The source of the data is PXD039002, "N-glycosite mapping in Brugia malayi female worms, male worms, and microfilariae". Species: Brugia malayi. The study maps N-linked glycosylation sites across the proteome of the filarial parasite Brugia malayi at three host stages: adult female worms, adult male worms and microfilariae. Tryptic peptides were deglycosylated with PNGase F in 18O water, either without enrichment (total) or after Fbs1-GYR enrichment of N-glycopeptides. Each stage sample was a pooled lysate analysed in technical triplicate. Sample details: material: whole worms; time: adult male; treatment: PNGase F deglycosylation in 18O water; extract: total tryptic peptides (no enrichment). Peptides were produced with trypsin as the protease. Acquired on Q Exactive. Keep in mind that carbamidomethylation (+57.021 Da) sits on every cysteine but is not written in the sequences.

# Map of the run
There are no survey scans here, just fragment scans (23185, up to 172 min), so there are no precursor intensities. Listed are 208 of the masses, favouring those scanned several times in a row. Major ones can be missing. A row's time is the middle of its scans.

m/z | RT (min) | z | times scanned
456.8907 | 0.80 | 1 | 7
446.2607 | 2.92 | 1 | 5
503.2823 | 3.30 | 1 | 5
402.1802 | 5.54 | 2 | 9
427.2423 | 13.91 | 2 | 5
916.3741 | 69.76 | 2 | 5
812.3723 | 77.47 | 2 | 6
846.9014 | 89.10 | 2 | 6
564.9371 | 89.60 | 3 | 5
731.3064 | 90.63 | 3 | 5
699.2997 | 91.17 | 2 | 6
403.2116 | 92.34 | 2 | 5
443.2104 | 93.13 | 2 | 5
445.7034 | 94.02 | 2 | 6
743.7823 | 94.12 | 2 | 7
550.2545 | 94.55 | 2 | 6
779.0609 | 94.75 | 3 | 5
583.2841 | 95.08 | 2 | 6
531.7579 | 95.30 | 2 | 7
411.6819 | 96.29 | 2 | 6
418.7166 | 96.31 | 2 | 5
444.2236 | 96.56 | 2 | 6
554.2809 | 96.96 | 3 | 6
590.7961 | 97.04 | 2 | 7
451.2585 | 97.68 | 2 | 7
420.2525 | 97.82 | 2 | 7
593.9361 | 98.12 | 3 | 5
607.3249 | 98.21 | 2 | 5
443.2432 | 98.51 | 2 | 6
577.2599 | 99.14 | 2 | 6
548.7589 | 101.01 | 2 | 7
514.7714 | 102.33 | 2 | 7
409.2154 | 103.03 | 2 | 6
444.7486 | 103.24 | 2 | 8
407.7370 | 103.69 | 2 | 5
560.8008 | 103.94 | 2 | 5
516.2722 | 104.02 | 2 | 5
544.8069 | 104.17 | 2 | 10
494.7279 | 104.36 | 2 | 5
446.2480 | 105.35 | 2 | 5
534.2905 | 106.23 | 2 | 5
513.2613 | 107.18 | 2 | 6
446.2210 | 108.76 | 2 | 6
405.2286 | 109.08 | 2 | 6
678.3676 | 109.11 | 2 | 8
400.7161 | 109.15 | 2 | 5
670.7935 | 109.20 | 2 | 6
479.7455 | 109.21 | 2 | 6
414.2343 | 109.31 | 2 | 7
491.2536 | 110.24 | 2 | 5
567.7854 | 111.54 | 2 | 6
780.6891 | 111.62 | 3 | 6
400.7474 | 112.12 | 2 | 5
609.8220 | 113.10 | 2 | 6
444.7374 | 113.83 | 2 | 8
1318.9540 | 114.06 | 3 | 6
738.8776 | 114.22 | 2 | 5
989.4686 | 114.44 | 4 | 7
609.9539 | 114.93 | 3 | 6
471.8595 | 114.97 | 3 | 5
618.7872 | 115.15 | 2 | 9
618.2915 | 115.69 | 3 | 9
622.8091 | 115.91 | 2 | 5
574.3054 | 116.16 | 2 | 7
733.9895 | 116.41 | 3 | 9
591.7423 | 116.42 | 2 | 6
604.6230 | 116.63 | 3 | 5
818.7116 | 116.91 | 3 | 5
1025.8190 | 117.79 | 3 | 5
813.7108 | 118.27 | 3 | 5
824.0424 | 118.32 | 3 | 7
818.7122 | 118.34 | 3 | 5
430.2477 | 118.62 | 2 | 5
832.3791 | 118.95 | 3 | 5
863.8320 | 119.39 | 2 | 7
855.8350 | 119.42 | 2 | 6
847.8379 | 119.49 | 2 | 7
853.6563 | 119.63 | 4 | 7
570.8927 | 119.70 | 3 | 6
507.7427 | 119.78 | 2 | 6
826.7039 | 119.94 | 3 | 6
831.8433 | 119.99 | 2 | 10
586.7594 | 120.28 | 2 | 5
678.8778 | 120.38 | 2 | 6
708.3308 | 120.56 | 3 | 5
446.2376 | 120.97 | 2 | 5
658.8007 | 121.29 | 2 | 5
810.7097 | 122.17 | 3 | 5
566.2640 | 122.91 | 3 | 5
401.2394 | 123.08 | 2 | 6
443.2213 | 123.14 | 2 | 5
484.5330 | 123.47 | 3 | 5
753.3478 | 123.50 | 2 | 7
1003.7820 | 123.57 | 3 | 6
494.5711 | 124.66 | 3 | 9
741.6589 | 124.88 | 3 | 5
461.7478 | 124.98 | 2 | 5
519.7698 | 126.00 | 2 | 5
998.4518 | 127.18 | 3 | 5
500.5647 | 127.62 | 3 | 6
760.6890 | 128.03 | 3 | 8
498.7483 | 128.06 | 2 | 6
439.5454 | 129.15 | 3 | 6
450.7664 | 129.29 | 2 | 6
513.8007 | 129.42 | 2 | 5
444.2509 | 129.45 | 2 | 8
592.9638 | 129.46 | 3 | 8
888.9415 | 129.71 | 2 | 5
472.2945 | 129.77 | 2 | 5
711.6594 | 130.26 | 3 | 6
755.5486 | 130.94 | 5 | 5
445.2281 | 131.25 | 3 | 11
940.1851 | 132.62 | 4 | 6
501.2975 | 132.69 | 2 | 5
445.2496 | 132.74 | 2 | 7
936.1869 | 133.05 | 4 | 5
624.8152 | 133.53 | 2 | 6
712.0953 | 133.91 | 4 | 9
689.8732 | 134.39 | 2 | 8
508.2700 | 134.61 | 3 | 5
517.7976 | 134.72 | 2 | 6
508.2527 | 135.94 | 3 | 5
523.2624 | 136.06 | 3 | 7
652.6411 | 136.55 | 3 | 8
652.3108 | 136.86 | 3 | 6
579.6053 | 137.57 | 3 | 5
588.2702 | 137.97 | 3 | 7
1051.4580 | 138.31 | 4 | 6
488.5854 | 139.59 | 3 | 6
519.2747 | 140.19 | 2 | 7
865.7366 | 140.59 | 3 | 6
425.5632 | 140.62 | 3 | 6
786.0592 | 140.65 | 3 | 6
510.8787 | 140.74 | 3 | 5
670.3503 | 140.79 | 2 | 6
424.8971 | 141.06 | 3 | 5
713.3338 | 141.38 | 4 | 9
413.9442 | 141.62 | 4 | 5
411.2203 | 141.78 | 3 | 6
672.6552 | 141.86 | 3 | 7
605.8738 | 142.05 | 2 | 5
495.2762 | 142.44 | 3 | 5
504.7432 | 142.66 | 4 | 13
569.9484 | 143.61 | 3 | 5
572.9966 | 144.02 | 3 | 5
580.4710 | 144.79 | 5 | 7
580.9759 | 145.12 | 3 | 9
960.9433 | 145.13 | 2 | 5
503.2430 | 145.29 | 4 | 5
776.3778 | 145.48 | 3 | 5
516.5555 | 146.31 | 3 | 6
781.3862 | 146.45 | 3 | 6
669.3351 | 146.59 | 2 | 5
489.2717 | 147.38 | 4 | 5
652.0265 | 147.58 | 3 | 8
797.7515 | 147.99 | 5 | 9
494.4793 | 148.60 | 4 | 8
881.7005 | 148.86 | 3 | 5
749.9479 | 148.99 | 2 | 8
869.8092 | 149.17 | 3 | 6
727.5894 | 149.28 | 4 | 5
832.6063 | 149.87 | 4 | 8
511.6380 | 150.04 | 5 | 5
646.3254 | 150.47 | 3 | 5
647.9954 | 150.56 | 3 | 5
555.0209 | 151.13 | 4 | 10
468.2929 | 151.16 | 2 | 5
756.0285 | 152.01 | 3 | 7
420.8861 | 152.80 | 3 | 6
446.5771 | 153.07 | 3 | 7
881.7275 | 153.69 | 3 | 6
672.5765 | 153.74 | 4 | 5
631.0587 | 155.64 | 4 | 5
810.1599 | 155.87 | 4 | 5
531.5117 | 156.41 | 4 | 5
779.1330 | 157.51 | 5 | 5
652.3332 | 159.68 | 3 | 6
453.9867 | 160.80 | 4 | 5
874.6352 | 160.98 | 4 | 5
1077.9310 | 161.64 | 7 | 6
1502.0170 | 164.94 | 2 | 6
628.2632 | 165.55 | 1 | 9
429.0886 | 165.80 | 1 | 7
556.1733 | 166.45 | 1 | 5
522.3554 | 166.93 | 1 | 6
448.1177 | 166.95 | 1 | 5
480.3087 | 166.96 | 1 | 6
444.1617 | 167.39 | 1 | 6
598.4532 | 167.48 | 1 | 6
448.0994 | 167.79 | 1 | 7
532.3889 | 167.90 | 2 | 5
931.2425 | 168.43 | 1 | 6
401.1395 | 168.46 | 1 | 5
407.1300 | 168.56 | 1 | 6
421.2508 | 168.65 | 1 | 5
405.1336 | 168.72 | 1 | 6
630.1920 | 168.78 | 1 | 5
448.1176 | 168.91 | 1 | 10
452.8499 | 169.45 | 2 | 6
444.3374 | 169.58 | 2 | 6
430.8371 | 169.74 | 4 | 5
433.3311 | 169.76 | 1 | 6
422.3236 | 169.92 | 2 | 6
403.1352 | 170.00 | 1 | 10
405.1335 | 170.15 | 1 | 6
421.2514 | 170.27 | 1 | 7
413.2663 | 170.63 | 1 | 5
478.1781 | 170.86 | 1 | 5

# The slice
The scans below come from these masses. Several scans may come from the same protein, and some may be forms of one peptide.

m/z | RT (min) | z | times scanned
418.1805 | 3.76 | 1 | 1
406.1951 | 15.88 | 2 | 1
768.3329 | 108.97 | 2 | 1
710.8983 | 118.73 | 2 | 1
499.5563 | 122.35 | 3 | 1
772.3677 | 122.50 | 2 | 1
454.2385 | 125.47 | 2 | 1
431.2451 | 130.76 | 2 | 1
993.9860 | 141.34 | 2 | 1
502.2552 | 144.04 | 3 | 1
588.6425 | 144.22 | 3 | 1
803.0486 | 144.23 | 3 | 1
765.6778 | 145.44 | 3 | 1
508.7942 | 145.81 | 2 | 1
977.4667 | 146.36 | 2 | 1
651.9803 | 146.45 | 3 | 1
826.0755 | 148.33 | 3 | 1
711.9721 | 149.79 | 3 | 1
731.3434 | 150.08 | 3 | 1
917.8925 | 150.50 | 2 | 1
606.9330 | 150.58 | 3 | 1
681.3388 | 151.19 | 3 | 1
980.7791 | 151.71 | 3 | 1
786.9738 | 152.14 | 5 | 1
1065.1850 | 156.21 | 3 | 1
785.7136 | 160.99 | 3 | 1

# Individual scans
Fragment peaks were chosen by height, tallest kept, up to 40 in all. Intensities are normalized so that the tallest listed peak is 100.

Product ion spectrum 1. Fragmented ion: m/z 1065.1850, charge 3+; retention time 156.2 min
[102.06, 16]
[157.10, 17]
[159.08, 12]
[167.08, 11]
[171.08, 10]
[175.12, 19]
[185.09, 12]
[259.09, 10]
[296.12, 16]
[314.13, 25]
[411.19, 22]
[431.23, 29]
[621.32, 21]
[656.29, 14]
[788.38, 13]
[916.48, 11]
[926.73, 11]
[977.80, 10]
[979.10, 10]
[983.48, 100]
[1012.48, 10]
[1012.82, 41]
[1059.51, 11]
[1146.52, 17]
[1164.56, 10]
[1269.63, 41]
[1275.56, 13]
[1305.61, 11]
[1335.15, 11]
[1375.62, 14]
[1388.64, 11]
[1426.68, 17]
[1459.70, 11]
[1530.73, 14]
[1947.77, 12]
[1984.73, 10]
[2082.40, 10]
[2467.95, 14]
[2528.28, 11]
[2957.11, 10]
Shortlist:
  SASPPSEPLPSEIEEIAAIEDDKELDQQR 90%
From: PID domain-containing protein (Bm7926, A0A4E9FCV7)
Matched peaks: 175.12 -> y1+ | 431.23 -> y3+ | 788.38 -> y6+ | 916.48 -> y7+ | 1146.52 -> y9+ | 1275.56 -> y10+ | 1459.70 -> y12+ | 1530.73 -> y13+ | 1164.56 -> y20++ | 1269.63 -> y22++ | 983.48 -> y26+++ | 1012.48 -> y27+++ | 159.08 -> b2+ | 656.29 -> b7+ | 1059.51 -> precursor-NH3+++ | 296.12 -> PSE-H2O internal | 314.13 -> PSE internal | 411.19 -> PPSE internal | 621.32 -> PPSEPL internal | 102.06 -> imm. E

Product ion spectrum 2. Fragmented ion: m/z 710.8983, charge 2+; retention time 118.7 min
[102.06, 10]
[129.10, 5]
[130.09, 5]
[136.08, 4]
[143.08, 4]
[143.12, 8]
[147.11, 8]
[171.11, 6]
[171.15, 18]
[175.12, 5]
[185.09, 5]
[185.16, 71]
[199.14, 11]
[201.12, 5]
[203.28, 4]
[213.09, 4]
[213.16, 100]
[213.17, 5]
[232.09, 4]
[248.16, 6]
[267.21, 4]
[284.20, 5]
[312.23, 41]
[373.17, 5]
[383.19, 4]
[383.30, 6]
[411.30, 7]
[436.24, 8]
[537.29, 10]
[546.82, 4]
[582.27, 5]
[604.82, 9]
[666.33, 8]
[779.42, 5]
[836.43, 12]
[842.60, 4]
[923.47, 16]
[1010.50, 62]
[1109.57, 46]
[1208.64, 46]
Shortlist:
  IVVVSSGLETSTTK 99%
From: Pyridoxal kinase (Bma-pdxk-1, A0A4E9FG83)
Matched peaks: 147.11 -> y1+ | 248.16 -> y2+ | 436.24 -> y4+ | 537.29 -> y5+ | 666.33 -> y6+ | 779.42 -> y7+ | 836.43 -> y8+ | 923.47 -> y9+ | 1010.50 -> y10+ | 1109.57 -> y11+ | 1208.64 -> y12+ | 604.82 -> y12++ | 213.16 -> b2+ | 312.23 -> b3+ | 411.30 -> b4+ | 129.10 -> y1-H2O+ | 130.09 -> y1-NH3+ | 185.16 -> a2+ | 383.30 -> a4+ | 143.12 -> GL-CO internal | 171.11 -> GL internal | 171.15 -> VV-CO internal | 199.14 -> VV internal | 232.09 -> SSG internal | 102.06 -> imm. E

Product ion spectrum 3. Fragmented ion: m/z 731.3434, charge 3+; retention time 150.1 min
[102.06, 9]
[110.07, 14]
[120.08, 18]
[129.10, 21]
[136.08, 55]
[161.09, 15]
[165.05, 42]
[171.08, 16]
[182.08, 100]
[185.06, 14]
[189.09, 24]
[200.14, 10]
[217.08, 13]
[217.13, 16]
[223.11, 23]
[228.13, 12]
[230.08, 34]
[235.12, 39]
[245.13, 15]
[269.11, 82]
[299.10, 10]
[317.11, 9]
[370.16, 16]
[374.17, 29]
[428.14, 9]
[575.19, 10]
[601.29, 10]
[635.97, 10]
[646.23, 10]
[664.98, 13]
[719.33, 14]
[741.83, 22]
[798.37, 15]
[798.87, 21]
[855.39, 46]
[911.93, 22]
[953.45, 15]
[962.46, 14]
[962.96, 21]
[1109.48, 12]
Shortlist:
  DNSEEAKPHTPFEINITSY 99%
From: 26S proteasome non-ATPase regulatory subunit 1 (Bma-rpn-2, A0A4E9EYH7)
Matched peaks: 182.08 -> y1+ | 269.11 -> y2+ | 370.16 -> y3+ | 230.08 -> b2+ | 317.11 -> b3+ | 575.19 -> b5+ | 646.23 -> b6+ | 1109.48 -> b10+ | 741.83 -> b13++ | 798.37 -> b14++ | 855.39 -> b15++ | 911.93 -> b16++ | 962.46 -> b17++ | 299.10 -> b3-H2O+ | 428.14 -> b4-H2O+ | 953.45 -> b17-H2O++ | 161.09 -> TS-CO internal | 171.08 -> TS-H2O internal | 189.09 -> TS internal | 200.14 -> AK internal | 217.08 -> SE internal | 217.13 -> PF-CO internal | 228.13 -> IN internal | 235.12 -> PH internal | 245.13 -> PF internal | 374.17 -> PFE internal | 601.29 -> PFEIN internal | 102.06 -> imm. E | 110.07 -> imm. H | 120.08 -> imm. F | 136.08 -> imm. Y | 798.87 -> b14++ 13C | 962.96 -> b17++ 13C

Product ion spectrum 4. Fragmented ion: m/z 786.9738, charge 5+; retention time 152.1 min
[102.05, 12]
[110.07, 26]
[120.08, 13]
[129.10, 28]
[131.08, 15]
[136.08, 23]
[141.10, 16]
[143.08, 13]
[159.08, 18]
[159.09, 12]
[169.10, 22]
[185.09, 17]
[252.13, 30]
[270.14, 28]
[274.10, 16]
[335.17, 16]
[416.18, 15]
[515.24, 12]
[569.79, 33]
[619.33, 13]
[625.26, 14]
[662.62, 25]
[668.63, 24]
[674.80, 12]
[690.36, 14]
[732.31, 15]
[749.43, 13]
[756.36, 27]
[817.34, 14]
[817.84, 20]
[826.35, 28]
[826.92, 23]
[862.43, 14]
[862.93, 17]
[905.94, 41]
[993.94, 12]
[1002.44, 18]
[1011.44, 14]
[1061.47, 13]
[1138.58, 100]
Shortlist:
  SEKEKEEEMEVDSTPATTVSADSAAAVPTAIAANSEHK 90%
From: 26S proteasome non-ATPase regulatory subunit 1 (Bma-rpn-2, A0A4E9EYH7)
Matched peaks: 756.36 -> y7+ | 1138.58 -> y11+ | 569.79 -> y11++ | 619.33 -> y12++ | 690.36 -> y14++ | 826.92 -> y17++ | 862.43 -> y18++ | 905.94 -> y19++ | 625.26 -> b10++ | 674.80 -> b11++ | 732.31 -> b12++ | 826.35 -> b14++ | 1011.44 -> b18++ | 129.10 -> y1-H2O+ | 817.34 -> b14-H2O++ | 817.84 -> b14-NH3++ | 1002.44 -> b18-H2O++ | 131.08 -> SA-CO internal | 141.10 -> PA-CO internal | 143.08 -> AA internal | 159.08 -> SA internal | 169.10 -> PA internal | 252.13 -> TPA-H2O internal | 270.14 -> TPA internal | 274.10 -> SAD internal | 102.05 -> imm. E | 110.07 -> imm. H | 862.93 -> y18++ 13C

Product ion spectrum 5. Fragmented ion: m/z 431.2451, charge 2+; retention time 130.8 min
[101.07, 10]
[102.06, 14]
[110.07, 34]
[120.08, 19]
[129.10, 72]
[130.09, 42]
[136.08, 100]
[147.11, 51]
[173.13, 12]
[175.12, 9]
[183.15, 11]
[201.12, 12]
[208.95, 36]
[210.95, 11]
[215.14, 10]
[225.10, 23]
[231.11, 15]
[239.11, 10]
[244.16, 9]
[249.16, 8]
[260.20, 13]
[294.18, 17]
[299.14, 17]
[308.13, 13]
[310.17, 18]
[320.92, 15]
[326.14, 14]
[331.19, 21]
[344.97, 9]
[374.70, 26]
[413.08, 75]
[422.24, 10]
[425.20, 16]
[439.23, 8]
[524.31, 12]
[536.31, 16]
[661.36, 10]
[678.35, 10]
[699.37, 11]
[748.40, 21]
Shortlist:
  ISHTIYK 99%
From: Pyridoxal kinase (Bma-pdxk-1, A0A4E9FG83)
Matched peaks: 147.11 -> y1+ | 310.17 -> y2+ | 524.31 -> y4+ | 661.36 -> y5+ | 331.19 -> y5++ | 748.40 -> y6+ | 374.70 -> y6++ | 201.12 -> b2+ | 439.23 -> b4+ | 129.10 -> y1-H2O+ | 130.09 -> y1-NH3+ | 173.13 -> a2+ | 422.24 -> precursor-H2O++ | 215.14 -> TI internal | 225.10 -> SH internal | 239.11 -> HT internal | 308.13 -> SHT-H2O internal | 326.14 -> SHT internal | 110.07 -> imm. H | 136.08 -> imm. Y

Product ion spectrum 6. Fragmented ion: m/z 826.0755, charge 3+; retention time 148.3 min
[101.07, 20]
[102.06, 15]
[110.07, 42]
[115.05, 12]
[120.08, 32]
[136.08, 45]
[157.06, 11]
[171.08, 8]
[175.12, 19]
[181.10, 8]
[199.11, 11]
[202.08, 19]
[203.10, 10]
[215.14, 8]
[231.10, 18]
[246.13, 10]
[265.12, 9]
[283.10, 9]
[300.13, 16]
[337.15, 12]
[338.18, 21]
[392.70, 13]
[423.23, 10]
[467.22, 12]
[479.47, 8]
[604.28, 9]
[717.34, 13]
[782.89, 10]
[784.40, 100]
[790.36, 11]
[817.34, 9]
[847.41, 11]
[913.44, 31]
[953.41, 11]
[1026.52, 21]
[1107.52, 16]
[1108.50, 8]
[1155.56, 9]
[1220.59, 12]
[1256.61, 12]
Shortlist:
  GNQVSTHPQSAITELEPTYTFR 90%
From: BMA-CASH-1 (Bma-cash-1, A0A0H5SKR8)
Matched peaks: 175.12 -> y1+ | 423.23 -> y3+ | 784.40 -> y6+ | 392.70 -> y6++ | 913.44 -> y7+ | 1026.52 -> y8+ | 1155.56 -> y9+ | 1256.61 -> y10+ | 300.13 -> b3+ | 1107.52 -> b11+ | 1220.59 -> b12+ | 283.10 -> b3-NH3+ | 717.34 -> b14-NH3++ | 181.10 -> PT-H2O internal | 199.11 -> PT internal | 203.10 -> TE-CO internal | 215.14 -> IT internal | 231.10 -> TE internal | 265.12 -> TY internal | 101.07 -> imm. Q | 102.06 -> imm. E | 110.07 -> imm. H | 120.08 -> imm. F | 136.08 -> imm. Y

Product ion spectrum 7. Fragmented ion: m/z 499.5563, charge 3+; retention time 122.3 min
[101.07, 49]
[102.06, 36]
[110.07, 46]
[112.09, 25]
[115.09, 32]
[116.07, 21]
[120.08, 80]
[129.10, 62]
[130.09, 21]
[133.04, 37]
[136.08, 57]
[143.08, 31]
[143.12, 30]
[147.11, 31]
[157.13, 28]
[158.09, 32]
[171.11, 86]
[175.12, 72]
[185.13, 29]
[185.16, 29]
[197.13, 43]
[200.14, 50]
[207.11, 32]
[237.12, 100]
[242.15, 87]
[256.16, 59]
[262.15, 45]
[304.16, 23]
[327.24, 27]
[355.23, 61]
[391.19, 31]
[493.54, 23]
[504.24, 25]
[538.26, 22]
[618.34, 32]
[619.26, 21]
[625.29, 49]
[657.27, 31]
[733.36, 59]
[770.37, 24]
Shortlist:
  CQRPDSQSFESR 99%
From: Bm667, isoform a (Bm667, A0A0K0JP68)
Matched peaks: 175.12 -> y1+ | 262.15 -> y2+ | 391.19 -> y3+ | 538.26 -> y4+ | 625.29 -> y5+ | 657.27 -> b5+ | 158.09 -> y1-NH3+ | 133.04 -> a1+ | 101.07 -> imm. Q | 102.06 -> imm. E | 112.09 -> imm. R-NH3 | 120.08 -> imm. F

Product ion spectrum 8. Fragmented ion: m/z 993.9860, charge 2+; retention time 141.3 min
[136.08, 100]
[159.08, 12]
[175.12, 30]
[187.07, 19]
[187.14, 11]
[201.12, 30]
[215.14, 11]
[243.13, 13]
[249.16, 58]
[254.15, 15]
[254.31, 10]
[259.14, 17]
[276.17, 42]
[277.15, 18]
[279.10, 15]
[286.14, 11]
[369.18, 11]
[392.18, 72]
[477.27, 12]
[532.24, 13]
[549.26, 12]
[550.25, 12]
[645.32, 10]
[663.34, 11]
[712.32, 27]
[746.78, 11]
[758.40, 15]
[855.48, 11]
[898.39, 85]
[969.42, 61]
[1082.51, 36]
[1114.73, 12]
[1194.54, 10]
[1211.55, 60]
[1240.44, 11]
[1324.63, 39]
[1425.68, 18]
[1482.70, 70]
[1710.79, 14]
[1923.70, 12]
Shortlist:
  LYDIGTIELAGEYSGETR 99%
From: Bm2684 (bma-ttr-5.1, A0A0K0J707)
Matched peaks: 175.12 -> y1+ | 276.17 -> y2+ | 549.26 -> y5+ | 712.32 -> y6+ | 898.39 -> y8+ | 969.42 -> y9+ | 1082.51 -> y10+ | 1211.55 -> y11+ | 1324.63 -> y12+ | 1425.68 -> y13+ | 1482.70 -> y14+ | 277.15 -> b2+ | 392.18 -> b3+ | 663.34 -> b6+ | 532.24 -> y5-NH3+ | 645.32 -> b6-H2O+ | 758.40 -> b7-H2O+ | 249.16 -> a2+ | 159.08 -> GT internal | 187.07 -> GE internal | 187.14 -> TI-CO internal | 215.14 -> TI internal | 243.13 -> IE internal | 279.10 -> YD internal | 286.14 -> DIG internal | 136.08 -> imm. Y

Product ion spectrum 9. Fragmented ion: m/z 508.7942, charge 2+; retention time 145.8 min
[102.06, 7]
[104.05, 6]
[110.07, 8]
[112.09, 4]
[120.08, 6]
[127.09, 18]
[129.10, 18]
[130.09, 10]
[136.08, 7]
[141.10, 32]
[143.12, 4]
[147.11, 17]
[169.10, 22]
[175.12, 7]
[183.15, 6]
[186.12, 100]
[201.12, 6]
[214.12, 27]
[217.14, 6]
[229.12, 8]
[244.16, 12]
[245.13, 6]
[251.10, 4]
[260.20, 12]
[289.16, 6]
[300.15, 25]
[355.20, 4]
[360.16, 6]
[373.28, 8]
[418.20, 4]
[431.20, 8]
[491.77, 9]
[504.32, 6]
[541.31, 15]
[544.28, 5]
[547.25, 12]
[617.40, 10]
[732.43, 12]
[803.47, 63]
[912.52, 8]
Shortlist:
  NVADLMILK 99%
From: Bm667, isoform a (Bm667, A0A0K0JP68)
Matched peaks: 147.11 -> y1+ | 260.20 -> y2+ | 373.28 -> y3+ | 504.32 -> y4+ | 617.40 -> y5+ | 732.43 -> y6+ | 803.47 -> y7+ | 214.12 -> b2+ | 129.10 -> y1-H2O+ | 130.09 -> y1-NH3+ | 186.12 -> a2+ | 201.12 -> DL-CO internal | 217.14 -> LM-CO internal | 229.12 -> DL internal | 245.13 -> LM internal | 300.15 -> ADL internal | 360.16 -> DLM internal | 431.20 -> ADLM internal | 104.05 -> imm. M

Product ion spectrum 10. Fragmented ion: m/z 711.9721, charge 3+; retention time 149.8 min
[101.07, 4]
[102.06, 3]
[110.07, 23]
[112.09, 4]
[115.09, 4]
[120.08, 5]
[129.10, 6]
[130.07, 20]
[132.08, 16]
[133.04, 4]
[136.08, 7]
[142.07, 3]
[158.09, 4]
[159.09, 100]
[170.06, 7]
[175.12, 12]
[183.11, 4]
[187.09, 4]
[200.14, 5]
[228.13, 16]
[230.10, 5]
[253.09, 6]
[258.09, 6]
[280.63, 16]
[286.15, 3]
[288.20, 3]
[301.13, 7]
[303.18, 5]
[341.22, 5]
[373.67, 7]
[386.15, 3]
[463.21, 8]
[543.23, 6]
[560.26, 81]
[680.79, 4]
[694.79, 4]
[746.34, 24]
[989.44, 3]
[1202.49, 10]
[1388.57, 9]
Shortlist:
  INIYHDCNDGWWPCQR 99%
From: Bm2684 (bma-ttr-5.1, A0A0K0J707)
Matched peaks: 175.12 -> y1+ | 303.18 -> y2+ | 463.21 -> y3+ | 560.26 -> y4+ | 280.63 -> y4++ | 746.34 -> y5+ | 373.67 -> y5++ | 989.44 -> y7+ | 228.13 -> b2+ | 341.22 -> b3+ | 1202.49 -> b10+ | 1388.57 -> b11+ | 694.79 -> b11++ | 158.09 -> y1-NH3+ | 286.15 -> y2-NH3+ | 543.23 -> y4-NH3+ | 200.14 -> a2+ | 230.10 -> PC-CO internal | 253.09 -> HD internal | 258.09 -> PC internal | 301.13 -> YH internal | 386.15 -> PCQ internal | 101.07 -> imm. Q | 110.07 -> imm. H | 112.09 -> imm. R-NH3 | 133.04 -> imm. C(cam) | 136.08 -> imm. Y | 159.09 -> imm. W

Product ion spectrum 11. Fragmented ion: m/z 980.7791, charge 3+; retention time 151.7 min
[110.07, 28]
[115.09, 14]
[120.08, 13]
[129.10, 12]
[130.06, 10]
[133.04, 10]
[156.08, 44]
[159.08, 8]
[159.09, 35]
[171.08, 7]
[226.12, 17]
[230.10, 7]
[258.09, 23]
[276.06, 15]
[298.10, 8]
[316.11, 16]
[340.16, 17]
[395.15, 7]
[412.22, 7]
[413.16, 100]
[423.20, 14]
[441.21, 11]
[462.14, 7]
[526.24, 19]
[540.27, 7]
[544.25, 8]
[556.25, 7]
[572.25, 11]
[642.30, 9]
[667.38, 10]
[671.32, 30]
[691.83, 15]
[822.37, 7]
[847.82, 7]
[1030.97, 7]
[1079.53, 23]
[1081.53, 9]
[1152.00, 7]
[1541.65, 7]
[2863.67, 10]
Shortlist:
  CPSNLVWNSAATVCDWPQNTLLPCH 90%
From: Bm667, isoform a (Bm667, A0A0K0JP68)
Matched peaks: 156.08 -> y1+ | 316.11 -> y2+ | 413.16 -> y3+ | 526.24 -> y4+ | 1079.53 -> y9+ | 540.27 -> y9++ | 258.09 -> b2+ | 572.25 -> b5+ | 671.32 -> b6+ | 298.10 -> y2-H2O+ | 395.15 -> y3-H2O+ | 133.04 -> a1+ | 230.10 -> a2+ | 544.25 -> a5+ | 159.08 -> SA internal | 226.12 -> PQ internal | 276.06 -> CD internal | 340.16 -> PQN internal | 412.22 -> PSNL internal | 441.21 -> PQNT internal | 462.14 -> CDW internal | 667.38 -> PQNTLL internal | 110.07 -> imm. H | 159.09 -> imm. W

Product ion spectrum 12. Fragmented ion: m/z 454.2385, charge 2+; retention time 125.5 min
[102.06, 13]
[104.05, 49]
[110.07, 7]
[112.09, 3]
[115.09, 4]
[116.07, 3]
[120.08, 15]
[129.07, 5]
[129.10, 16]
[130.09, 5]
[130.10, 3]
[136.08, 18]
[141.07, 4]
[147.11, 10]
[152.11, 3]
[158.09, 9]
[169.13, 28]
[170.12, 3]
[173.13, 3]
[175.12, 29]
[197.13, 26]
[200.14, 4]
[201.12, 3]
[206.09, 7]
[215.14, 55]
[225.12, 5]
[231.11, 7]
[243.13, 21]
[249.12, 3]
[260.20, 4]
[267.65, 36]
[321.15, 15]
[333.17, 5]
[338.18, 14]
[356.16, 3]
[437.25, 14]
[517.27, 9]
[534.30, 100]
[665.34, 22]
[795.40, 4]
Shortlist:
  ELMPVYR 99%
From: Pyridoxal kinase (Bma-pdxk-1, A0A4E9FG83)
Matched peaks: 175.12 -> y1+ | 338.18 -> y2+ | 437.25 -> y3+ | 534.30 -> y4+ | 267.65 -> y4++ | 665.34 -> y5+ | 333.17 -> y5++ | 243.13 -> b2+ | 158.09 -> y1-NH3+ | 321.15 -> y2-NH3+ | 517.27 -> y4-NH3+ | 225.12 -> b2-H2O+ | 356.16 -> b3-H2O+ | 102.06 -> a1+ | 215.14 -> a2+ | 169.13 -> PV-CO internal | 197.13 -> PV internal | 104.05 -> imm. M | 112.09 -> imm. R-NH3 | 136.08 -> imm. Y

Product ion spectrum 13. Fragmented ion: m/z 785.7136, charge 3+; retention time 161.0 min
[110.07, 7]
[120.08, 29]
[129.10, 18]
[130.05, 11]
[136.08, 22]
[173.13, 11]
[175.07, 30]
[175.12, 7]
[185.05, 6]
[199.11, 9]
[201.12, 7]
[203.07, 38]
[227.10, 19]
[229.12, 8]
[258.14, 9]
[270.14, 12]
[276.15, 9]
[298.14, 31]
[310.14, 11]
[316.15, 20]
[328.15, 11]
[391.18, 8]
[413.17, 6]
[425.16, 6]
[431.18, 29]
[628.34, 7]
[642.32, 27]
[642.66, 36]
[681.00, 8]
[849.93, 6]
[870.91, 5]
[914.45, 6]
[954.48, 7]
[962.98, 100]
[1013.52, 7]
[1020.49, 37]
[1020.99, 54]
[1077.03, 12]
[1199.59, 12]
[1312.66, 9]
Shortlist:
  DSLDPETVDALGEFSFLKDEK 99%
From: BMA-CASH-1 (Bma-cash-1, A0A0H5SKR8)
Matched peaks: 276.15 -> y2+ | 391.18 -> y3+ | 1013.52 -> y8+ | 1199.59 -> y10+ | 1312.66 -> y11+ | 849.93 -> y15++ | 914.45 -> y16++ | 962.98 -> y17++ | 1020.49 -> y18++ | 1077.03 -> y19++ | 203.07 -> b2+ | 316.15 -> b3+ | 431.18 -> b4+ | 129.10 -> y1-H2O+ | 258.14 -> y2-H2O+ | 185.05 -> b2-H2O+ | 298.14 -> b3-H2O+ | 413.17 -> b4-H2O+ | 175.07 -> a2+ | 173.13 -> SL-CO internal | 199.11 -> PE-CO internal | 201.12 -> SL internal | 227.10 -> PE internal | 229.12 -> LD internal | 310.14 -> PET-H2O internal | 328.15 -> PET internal | 120.08 -> imm. F | 1020.99 -> y18++ 13C

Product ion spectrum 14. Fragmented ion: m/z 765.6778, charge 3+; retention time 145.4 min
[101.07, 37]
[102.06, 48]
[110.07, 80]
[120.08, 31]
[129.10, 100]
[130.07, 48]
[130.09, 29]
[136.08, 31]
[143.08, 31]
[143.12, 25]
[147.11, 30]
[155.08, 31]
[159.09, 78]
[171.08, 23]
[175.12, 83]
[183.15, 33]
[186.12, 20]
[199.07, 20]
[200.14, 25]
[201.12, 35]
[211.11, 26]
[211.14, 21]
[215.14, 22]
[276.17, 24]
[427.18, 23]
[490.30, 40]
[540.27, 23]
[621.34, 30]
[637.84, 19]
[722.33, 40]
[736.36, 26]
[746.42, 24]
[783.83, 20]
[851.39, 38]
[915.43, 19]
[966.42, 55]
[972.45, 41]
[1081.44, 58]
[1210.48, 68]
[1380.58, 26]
Shortlist:
  GKGDGNISWGLEDDDDMTLTR 99%
From: BMA-UEV-1 (bma-uev-1, A0A0H5S385)
Matched peaks: 175.12 -> y1+ | 276.17 -> y2+ | 490.30 -> y4+ | 621.34 -> y5+ | 736.36 -> y6+ | 851.39 -> y7+ | 966.42 -> y8+ | 1081.44 -> y9+ | 1210.48 -> y10+ | 1380.58 -> y12+ | 783.83 -> y13++ | 186.12 -> b2+ | 915.43 -> b9+ | 972.45 -> b10+ | 171.08 -> b4-NH3++ | 201.12 -> IS internal | 215.14 -> TL internal | 102.06 -> imm. E | 159.09 -> imm. W

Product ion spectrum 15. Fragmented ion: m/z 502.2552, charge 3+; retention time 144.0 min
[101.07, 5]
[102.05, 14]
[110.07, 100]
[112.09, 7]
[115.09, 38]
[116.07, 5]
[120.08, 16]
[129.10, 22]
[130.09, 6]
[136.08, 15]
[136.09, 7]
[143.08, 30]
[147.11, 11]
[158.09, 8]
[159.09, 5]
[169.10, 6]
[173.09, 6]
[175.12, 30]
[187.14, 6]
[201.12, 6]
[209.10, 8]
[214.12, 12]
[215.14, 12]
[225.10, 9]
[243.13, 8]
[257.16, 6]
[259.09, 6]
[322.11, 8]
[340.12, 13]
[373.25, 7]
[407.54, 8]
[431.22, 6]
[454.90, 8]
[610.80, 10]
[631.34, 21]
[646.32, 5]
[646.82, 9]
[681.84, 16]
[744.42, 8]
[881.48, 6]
Shortlist:
  AAAAHSDHIEEVVR 99%
From: MICOS complex subunit MIC60 (Bma-immt-1, A0A4E9EU79)
Matched peaks: 175.12 -> y1+ | 373.25 -> y3+ | 631.34 -> y5+ | 744.42 -> y6+ | 881.48 -> y7+ | 610.80 -> y10++ | 646.32 -> y11++ | 431.22 -> y11+++ | 681.84 -> y12++ | 454.90 -> y12+++ | 143.08 -> b2+ | 214.12 -> b3+ | 158.09 -> y1-NH3+ | 257.16 -> y2-NH3+ | 115.09 -> a2+ | 209.10 -> AH internal | 215.14 -> IE-CO internal | 225.10 -> HS internal | 243.13 -> IE internal | 259.09 -> EE internal | 322.11 -> HSD-H2O internal | 340.12 -> HSD internal | 102.05 -> imm. E | 110.07 -> imm. H | 112.09 -> imm. R-NH3

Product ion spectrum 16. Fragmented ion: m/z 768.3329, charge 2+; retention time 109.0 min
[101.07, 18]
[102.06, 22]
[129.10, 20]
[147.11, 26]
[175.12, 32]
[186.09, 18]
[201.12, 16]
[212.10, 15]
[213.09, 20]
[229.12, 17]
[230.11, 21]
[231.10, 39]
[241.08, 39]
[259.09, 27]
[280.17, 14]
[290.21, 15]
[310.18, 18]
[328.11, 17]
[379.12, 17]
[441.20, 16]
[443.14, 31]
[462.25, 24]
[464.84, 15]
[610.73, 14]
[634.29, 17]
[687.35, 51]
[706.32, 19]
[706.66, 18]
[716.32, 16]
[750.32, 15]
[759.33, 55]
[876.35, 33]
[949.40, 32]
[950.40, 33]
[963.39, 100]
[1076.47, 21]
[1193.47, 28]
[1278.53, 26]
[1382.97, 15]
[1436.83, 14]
Shortlist:
  QTIDEGEEGDWTR 99%
From: MICOS complex subunit MIC60 (Bma-immt-1, A0A4E9EU79)
Matched peaks: 175.12 -> y1+ | 462.25 -> y3+ | 634.29 -> y5+ | 949.40 -> y8+ | 1193.47 -> y10+ | 230.11 -> b2+ | 212.10 -> b2-H2O+ | 213.09 -> b2-NH3+ | 441.20 -> b4-NH3+ | 101.07 -> a1+ | 759.33 -> precursor-H2O++ | 102.06 -> imm. E | 950.40 -> y8+ 13C

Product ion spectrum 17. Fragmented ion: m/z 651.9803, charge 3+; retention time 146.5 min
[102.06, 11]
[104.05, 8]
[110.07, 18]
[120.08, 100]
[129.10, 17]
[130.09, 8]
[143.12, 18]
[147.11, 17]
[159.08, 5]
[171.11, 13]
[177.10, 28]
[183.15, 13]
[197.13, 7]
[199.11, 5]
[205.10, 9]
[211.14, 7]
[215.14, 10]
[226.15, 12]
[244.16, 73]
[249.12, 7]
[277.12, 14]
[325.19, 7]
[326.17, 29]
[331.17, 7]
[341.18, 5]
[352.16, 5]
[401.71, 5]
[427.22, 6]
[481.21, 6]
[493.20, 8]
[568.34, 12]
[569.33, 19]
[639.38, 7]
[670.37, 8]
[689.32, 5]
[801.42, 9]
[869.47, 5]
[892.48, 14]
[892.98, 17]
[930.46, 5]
Shortlist:
  GFFEITGSNAEMTPIDPK 99%
From: Bm2684 (bma-ttr-5.1, A0A0K0J707)
Matched peaks: 147.11 -> y1+ | 244.16 -> y2+ | 569.33 -> y5+ | 670.37 -> y6+ | 801.42 -> y7+ | 930.46 -> y8+ | 205.10 -> b2+ | 352.16 -> b3+ | 481.21 -> b4+ | 129.10 -> y1-H2O+ | 130.09 -> y1-NH3+ | 226.15 -> y2-H2O+ | 341.18 -> y3-H2O+ | 177.10 -> a2+ | 159.08 -> TG internal | 171.11 -> TP-CO internal | 183.15 -> PI-CO internal | 197.13 -> IT-H2O internal | 199.11 -> TP internal | 211.14 -> PI internal | 215.14 -> IT internal | 249.12 -> FE-CO internal | 277.12 -> FE internal | 326.17 -> PID internal | 427.22 -> TPID internal | 102.06 -> imm. E | 104.05 -> imm. M | 120.08 -> imm. F

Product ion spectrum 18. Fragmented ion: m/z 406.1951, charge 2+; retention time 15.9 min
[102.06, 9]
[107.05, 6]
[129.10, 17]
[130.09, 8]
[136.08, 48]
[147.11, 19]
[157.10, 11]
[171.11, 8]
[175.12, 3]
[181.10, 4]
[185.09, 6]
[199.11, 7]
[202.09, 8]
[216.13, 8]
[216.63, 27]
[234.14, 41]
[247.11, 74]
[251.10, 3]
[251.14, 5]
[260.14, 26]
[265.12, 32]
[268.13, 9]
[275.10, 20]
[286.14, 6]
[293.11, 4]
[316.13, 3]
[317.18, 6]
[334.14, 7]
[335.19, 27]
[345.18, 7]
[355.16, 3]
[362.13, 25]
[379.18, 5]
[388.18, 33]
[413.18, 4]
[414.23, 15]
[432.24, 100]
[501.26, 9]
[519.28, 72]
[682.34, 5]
Shortlist:
  EYSPTSK 99%
From: Pyridoxal kinase (Bma-pdxk-1, A0A4E9FG83)
Matched peaks: 147.11 -> y1+ | 234.14 -> y2+ | 335.19 -> y3+ | 432.24 -> y4+ | 216.63 -> y4++ | 519.28 -> y5+ | 260.14 -> y5++ | 682.34 -> y6+ | 293.11 -> b2+ | 129.10 -> y1-H2O+ | 130.09 -> y1-NH3+ | 216.13 -> y2-H2O+ | 317.18 -> y3-H2O+ | 414.23 -> y4-H2O+ | 501.26 -> y5-H2O+ | 251.14 -> y5-H2O++ | 275.10 -> b2-H2O+ | 362.13 -> b3-H2O+ | 102.06 -> a1+ | 265.12 -> a2+ | 157.10 -> SP-CO internal | 171.11 -> PT-CO internal | 181.10 -> PT-H2O internal | 185.09 -> SP internal | 199.11 -> PT internal | 251.10 -> YS internal | 268.13 -> SPT-H2O internal | 286.14 -> SPT internal | 136.08 -> imm. Y

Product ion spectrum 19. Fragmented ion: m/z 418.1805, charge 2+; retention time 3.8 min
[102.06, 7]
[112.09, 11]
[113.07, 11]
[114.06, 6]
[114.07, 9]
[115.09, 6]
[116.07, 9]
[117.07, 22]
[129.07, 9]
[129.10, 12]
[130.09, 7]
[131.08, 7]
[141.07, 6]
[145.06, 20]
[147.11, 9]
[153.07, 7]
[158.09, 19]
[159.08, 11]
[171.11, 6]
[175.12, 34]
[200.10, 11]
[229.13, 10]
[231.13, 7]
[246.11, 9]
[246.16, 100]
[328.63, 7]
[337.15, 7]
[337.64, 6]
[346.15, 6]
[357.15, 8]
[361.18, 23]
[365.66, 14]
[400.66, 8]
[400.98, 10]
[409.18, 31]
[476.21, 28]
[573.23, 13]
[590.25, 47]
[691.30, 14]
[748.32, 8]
Shortlist:
  SGTNDDAR 99%
From: MICOS complex subunit MIC60 (Bma-immt-1, A0A4E9EU79)
Matched peaks: 175.12 -> y1+ | 246.16 -> y2+ | 361.18 -> y3+ | 476.21 -> y4+ | 590.25 -> y5+ | 691.30 -> y6+ | 346.15 -> y6++ | 748.32 -> y7+ | 145.06 -> b2+ | 246.11 -> b3+ | 158.09 -> y1-NH3+ | 229.13 -> y2-NH3+ | 573.23 -> y5-NH3+ | 337.15 -> y6-H2O++ | 337.64 -> y6-NH3++ | 365.66 -> y7-H2O++ | 117.07 -> a2+ | 409.18 -> precursor-H2O++ | 131.08 -> GT-CO internal | 141.07 -> GT-H2O internal | 159.08 -> GT internal | 112.09 -> imm. R-NH3

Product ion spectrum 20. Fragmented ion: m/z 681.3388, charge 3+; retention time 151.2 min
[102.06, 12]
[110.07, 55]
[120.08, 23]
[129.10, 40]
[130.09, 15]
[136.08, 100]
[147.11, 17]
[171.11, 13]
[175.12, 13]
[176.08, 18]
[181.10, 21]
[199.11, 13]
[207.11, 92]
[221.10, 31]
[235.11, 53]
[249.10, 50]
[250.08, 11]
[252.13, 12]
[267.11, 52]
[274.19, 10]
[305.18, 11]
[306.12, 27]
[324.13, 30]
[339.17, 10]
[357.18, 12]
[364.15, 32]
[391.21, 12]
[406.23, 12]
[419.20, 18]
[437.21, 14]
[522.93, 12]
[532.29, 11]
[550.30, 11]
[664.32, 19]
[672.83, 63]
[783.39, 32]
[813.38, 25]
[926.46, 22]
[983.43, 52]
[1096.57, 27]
Shortlist:
  AYELPTASLLPCEHGEVR 90%
From: Bm667, isoform a (Bm667, A0A0K0JP68)
Matched peaks: 175.12 -> y1+ | 274.19 -> y2+ | 983.43 -> y8+ | 783.39 -> y14++ | 235.11 -> b2+ | 364.15 -> b3+ | 207.11 -> a2+ | 357.18 -> PTAS internal | 102.06 -> imm. E | 110.07 -> imm. H | 136.08 -> imm. Y
Probable co-eluting peptide: EHGLIFMETSAK [z=2] - 147.11 -> y1+ | 267.11 -> b2+ | 305.18 -> y3+ | 324.13 -> b3+ | 406.23 -> y4+ | 437.21 -> b4+ | 550.30 -> b5+ | 813.38 -> y7+ | 926.46 -> y8+ | 1096.57 -> y10+

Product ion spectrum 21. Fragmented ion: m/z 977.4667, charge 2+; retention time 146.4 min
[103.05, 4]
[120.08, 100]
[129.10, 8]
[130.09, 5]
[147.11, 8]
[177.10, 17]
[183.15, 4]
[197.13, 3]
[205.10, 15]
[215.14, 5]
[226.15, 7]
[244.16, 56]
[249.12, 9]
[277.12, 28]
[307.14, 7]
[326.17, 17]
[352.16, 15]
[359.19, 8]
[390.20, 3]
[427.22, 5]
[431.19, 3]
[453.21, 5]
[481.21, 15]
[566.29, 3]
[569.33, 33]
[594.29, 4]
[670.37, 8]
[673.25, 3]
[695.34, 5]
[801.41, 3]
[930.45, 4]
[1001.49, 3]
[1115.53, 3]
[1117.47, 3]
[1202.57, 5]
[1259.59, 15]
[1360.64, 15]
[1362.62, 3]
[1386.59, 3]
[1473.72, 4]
Same neutral mass as scan 17, in a different charge state and at about the same time. The peaks in common include that scan's b3+, b4+, y1+, y2+, y5+, y6+, y7+ and y8+.
Shortlist:
  GFFEITGSNAEMTPIDPK 99%
From: Bm2684 (bma-ttr-5.1, A0A0K0J707)
Matched peaks: 147.11 -> y1+ | 244.16 -> y2+ | 359.19 -> y3+ | 569.33 -> y5+ | 670.37 -> y6+ | 801.41 -> y7+ | 930.45 -> y8+ | 1001.49 -> y9+ | 1115.53 -> y10+ | 1202.57 -> y11+ | 1259.59 -> y12+ | 1360.64 -> y13+ | 1473.72 -> y14+ | 205.10 -> b2+ | 352.16 -> b3+ | 481.21 -> b4+ | 594.29 -> b5+ | 695.34 -> b6+ | 129.10 -> y1-H2O+ | 130.09 -> y1-NH3+ | 226.15 -> y2-H2O+ | 177.10 -> a2+ | 453.21 -> a4+ | 566.29 -> a5+ | 197.13 -> IT-H2O internal | 215.14 -> IT internal | 249.12 -> FE-CO internal | 277.12 -> FE internal | 326.17 -> PID internal | 390.20 -> FEI internal | 427.22 -> TPID internal | 120.08 -> imm. F

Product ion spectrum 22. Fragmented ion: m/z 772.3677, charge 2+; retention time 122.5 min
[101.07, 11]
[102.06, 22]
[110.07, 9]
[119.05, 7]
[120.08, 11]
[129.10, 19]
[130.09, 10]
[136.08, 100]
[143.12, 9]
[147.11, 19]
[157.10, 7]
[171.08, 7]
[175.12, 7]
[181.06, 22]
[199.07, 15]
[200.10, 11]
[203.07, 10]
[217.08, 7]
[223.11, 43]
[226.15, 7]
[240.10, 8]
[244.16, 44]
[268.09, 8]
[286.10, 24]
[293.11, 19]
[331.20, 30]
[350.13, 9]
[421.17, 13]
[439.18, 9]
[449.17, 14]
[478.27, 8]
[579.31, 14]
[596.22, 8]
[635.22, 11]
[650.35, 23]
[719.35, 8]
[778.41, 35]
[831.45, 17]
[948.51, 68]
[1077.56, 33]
Shortlist:
  ESSYEGIQATFSPK 99%
From: alpha-glucosidase (bma-atgp-1.3, A0A0H5S3T1)
Matched peaks: 147.11 -> y1+ | 244.16 -> y2+ | 331.20 -> y3+ | 478.27 -> y4+ | 579.31 -> y5+ | 650.35 -> y6+ | 778.41 -> y7+ | 948.51 -> y9+ | 1077.56 -> y10+ | 217.08 -> b2+ | 596.22 -> b5+ | 129.10 -> y1-H2O+ | 130.09 -> y1-NH3+ | 226.15 -> y2-H2O+ | 199.07 -> b2-H2O+ | 286.10 -> b3-H2O+ | 449.17 -> b4-H2O+ | 635.22 -> b6-H2O+ | 102.06 -> a1+ | 200.10 -> QA internal | 293.11 -> YE internal | 350.13 -> YEG internal | 101.07 -> imm. Q | 120.08 -> imm. F | 136.08 -> imm. Y

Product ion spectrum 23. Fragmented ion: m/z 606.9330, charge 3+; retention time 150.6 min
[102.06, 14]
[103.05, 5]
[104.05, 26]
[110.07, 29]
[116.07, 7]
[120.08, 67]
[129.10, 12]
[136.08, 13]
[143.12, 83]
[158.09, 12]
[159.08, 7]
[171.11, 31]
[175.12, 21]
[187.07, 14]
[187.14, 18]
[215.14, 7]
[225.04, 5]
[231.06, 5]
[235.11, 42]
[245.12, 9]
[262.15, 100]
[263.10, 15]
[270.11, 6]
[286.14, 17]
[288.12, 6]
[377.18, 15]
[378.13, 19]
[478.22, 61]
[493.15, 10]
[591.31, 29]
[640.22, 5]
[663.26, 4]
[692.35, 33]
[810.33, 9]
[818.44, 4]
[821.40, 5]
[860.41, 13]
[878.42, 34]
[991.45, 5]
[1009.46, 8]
Shortlist:
  GLDFDDFMGETITDSR 99%
From: Bm2684 (bma-ttr-5.1, A0A0K0J707)
Matched peaks: 175.12 -> y1+ | 262.15 -> y2+ | 377.18 -> y3+ | 478.22 -> y4+ | 591.31 -> y5+ | 692.35 -> y6+ | 821.40 -> y7+ | 878.42 -> y8+ | 1009.46 -> y9+ | 171.11 -> b2+ | 286.14 -> b3+ | 663.26 -> b6+ | 810.33 -> b7+ | 158.09 -> y1-NH3+ | 245.12 -> y2-NH3+ | 860.41 -> y8-H2O+ | 991.45 -> y9-H2O+ | 143.12 -> a2+ | 159.08 -> GE-CO internal | 187.07 -> GE internal | 187.14 -> TI-CO internal | 215.14 -> TI internal | 231.06 -> DD internal | 235.11 -> DF-CO internal | 263.10 -> DF internal | 270.11 -> GET-H2O internal | 288.12 -> GET internal | 378.13 -> DFD internal | 493.15 -> DFDD internal | 102.06 -> imm. E | 104.05 -> imm. M | 120.08 -> imm. F

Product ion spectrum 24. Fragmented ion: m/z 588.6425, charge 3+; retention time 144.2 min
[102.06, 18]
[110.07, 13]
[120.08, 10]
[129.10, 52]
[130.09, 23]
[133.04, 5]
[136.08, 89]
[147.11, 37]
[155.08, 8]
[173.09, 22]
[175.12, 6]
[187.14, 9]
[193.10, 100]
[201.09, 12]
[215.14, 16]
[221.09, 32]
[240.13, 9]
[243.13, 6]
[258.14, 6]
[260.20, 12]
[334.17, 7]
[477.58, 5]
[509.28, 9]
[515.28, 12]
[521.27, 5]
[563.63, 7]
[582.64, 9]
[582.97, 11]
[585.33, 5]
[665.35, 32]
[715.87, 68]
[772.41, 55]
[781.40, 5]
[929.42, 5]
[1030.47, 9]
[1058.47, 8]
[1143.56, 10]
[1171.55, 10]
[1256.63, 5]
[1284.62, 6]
Shortlist:
  GYLTCNGRPESGVLIK 90%
From: Bm2684 (bma-ttr-5.1, A0A0K0J707)
Matched peaks: 147.11 -> y1+ | 260.20 -> y2+ | 187.14 -> y3++ | 585.33 -> y11++ | 665.35 -> y12++ | 715.87 -> y13++ | 477.58 -> y13+++ | 772.41 -> y14++ | 515.28 -> y14+++ | 221.09 -> b2+ | 334.17 -> b3+ | 129.10 -> y1-H2O+ | 130.09 -> y1-NH3+ | 193.10 -> a2+ | 582.64 -> precursor-H2O+++ | 582.97 -> precursor-NH3+++ | 215.14 -> LT internal | 102.06 -> imm. E | 133.04 -> imm. C(cam) | 136.08 -> imm. Y

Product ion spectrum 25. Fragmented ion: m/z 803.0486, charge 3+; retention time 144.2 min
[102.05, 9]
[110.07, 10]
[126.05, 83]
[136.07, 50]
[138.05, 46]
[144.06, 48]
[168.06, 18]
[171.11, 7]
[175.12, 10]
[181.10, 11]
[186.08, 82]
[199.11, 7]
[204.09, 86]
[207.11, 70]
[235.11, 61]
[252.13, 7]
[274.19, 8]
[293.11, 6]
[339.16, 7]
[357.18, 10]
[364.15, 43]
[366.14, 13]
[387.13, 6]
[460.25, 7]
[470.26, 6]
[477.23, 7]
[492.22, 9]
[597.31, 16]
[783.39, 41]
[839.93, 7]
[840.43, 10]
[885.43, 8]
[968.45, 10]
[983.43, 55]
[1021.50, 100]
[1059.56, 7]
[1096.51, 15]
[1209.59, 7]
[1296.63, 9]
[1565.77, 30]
Shortlist:
  AYELPTASLLPCEHGEVR with O-linked sugar of composition HexNAc1Hex1 (+365.132 Da); the site is not settled 90%
From: Bm667, isoform a (Bm667, A0A0K0JP68)
Matched peaks: 175.12 -> y1+ | 274.19 -> y2+ | 460.25 -> y4+ | 597.31 -> y5+ | 983.43 -> y8+ | 492.22 -> y8++ | 1096.51 -> y9+ | 1209.59 -> y10+ | 1296.63 -> y11+ | 1565.77 -> y14+ | 783.39 -> y14++ | 839.93 -> y15++ | 235.11 -> b2+ | 364.15 -> b3+ | 477.23 -> b4+ | 1059.56 -> b10+ | 207.11 -> a2+ | 138.05 -> oxonium HexNAc fragment | 144.06 -> oxonium HexNAc fragment | 168.06 -> oxonium HexNAc-2H2O | 186.08 -> oxonium HexNAc-H2O | 204.09 -> oxonium HexNAc | 366.14 -> oxonium HexHexNAc | 1021.50 -> Y0++ | 171.11 -> PT-CO internal | 181.10 -> PT-H2O internal | 199.11 -> PT internal | 293.11 -> YE internal | 357.18 -> PTAS internal | 387.13 -> PCE internal | 470.26 -> PTASL internal | 102.05 -> imm. E | 110.07 -> imm. H | 136.07 -> imm. Y | 840.43 -> y15++ 13C

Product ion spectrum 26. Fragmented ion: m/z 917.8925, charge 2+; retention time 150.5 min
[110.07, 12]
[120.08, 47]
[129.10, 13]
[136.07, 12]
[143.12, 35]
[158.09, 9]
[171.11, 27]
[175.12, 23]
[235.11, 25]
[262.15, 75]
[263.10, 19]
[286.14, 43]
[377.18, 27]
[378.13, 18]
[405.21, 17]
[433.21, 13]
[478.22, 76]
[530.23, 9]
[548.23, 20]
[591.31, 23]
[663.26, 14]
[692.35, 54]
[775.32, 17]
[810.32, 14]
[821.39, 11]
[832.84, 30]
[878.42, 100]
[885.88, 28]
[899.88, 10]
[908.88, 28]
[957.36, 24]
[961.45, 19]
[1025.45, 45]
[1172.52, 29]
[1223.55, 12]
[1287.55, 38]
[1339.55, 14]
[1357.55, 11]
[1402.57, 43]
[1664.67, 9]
Compared with scan 23, this peptide measures about 15.99 Da heavier. The peaks in common include that scan's y1+, y2+, y3+, y4+, y5+, y6+, y7+ and y8+. Shifted by that mass: that scan's y9+ to 1025.45.
Shortlist:
  GLDFDDFM[+15.9949]GETITDSR 99%
From: Bm2684 (bma-ttr-5.1, A0A0K0J707)
Matched peaks: 175.12 -> y1+ | 262.15 -> y2+ | 377.18 -> y3+ | 478.22 -> y4+ | 591.31 -> y5+ | 692.35 -> y6+ | 821.39 -> y7+ | 878.42 -> y8+ | 1025.45 -> y9+ | 1172.52 -> y10+ | 1287.55 -> y11+ | 1402.57 -> y12+ | 775.32 -> y13++ | 1664.67 -> y14+ | 832.84 -> y14++ | 171.11 -> b2+ | 286.14 -> b3+ | 433.21 -> b4+ | 548.23 -> b5+ | 663.26 -> b6+ | 810.32 -> b7+ | 957.36 -> b8+ | 1357.55 -> b12+ | 158.09 -> y1-NH3+ | 961.45 -> y9-CH4SO+ | 1223.55 -> y11-CH4SO+ | 1339.55 -> b12-H2O+ | 143.12 -> a2+ | 405.21 -> a4+ | 885.88 -> precursor-CH4SO++ | 908.88 -> precursor-H2O++ | 235.11 -> DF-CO internal | 263.10 -> DF internal | 378.13 -> DFD internal | 120.08 -> imm. F

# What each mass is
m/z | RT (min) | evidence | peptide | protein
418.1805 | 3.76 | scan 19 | SGTNDDAR | Bma-immt-1
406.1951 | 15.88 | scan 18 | EYSPTSK | Bma-pdxk-1
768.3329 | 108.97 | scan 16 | QTIDEGEEGDWTR | Bma-immt-1
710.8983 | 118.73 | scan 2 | IVVVSSGLETSTTK | Bma-pdxk-1
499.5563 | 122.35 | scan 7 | CQRPDSQSFESR | Bm667
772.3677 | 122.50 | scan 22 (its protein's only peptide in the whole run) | ESSYEGIQATFSPK | bma-atgp-1.3 (rests on one peptide)
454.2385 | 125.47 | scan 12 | ELMPVYR | Bma-pdxk-1
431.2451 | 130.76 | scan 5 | ISHTIYK | Bma-pdxk-1
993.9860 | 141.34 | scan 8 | LYDIGTIELAGEYSGETR | bma-ttr-5.1
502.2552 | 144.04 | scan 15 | AAAAHSDHIEEVVR | Bma-immt-1
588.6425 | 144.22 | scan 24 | GYLTCNGRPESGVLIK | bma-ttr-5.1
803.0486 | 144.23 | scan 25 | AYELPTASLLPCEHGEVR + O-linked sugar of composition HexNAc1Hex1 (+365.132 Da) (site open) | Bm667
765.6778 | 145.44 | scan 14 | GKGDGNISWGLEDDDDMTLTR | bma-uev-1
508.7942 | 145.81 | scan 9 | NVADLMILK | Bm667
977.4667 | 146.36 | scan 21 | GFFEITGSNAEMTPIDPK | bma-ttr-5.1
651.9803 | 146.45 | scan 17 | GFFEITGSNAEMTPIDPK | bma-ttr-5.1
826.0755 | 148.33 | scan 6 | GNQVSTHPQSAITELEPTYTFR | Bma-cash-1
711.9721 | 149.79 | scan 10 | INIYHDCNDGWWPCQR | bma-ttr-5.1
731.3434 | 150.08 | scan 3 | DNSEEAKPHTPFEINITSY | Bma-rpn-2
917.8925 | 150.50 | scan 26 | GLDFDDFM[+15.9949]GETITDSR | bma-ttr-5.1
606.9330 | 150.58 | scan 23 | GLDFDDFMGETITDSR | bma-ttr-5.1
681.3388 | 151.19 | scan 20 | AYELPTASLLPCEHGEVR | Bm667
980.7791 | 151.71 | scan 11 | CPSNLVWNSAATVCDWPQNTLLPCH | Bm667
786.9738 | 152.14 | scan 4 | SEKEKEEEMEVDSTPATTVSADSAAAVPTAIAANSEHK | Bma-rpn-2
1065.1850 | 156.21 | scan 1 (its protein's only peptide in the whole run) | SASPPSEPLPSEIEEIAAIEDDKELDQQR | PID domain-containing protein (A0A4E9FCV7) (rests on one peptide)
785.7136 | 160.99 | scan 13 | DSLDPETVDALGEFSFLKDEK | Bma-cash-1

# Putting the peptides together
- Scans 2, 5, 12 and 18: 4 peptides of Pyridoxal kinase (Bma-pdxk-1, A0A4E9FG83). These scans cover residues 5-11, 143-149, 194-207 and 287-293 of its 319 residues.
- Scans 3 and 4: 2 peptides of 26S proteasome non-ATPase regulatory subunit 1 (Bma-rpn-2, A0A4E9EYH7). These scans cover residues 951-988 and 1067-1085 of its 1085 residues.
- Scans 6 and 13: 2 peptides of BMA-CASH-1 (Bma-cash-1, A0A0H5SKR8). These scans cover residues 274-294 and 458-479 of its 754 residues.
- Scans 7, 9, 11, 20 and 25: 4 peptides of Bm667, isoform a (Bm667, A0A0K0JP68). These scans cover residues 46-54, 120-137, 183-194 and 234-258 of its 258 residues.
- Scans 8, 10, 17, 21, 23, 24 and 26: 5 peptides of Bm2684 (bma-ttr-5.1, A0A0K0J707). These scans cover residues 34-49, 56-105 and 125-142 of its 146 residues.
- Scans 15, 16 and 19: 3 peptides of MICOS complex subunit MIC60 (Bma-immt-1, A0A4E9EU79). These scans cover residues 197-209, 412-425 and 501-508 of its 675 residues.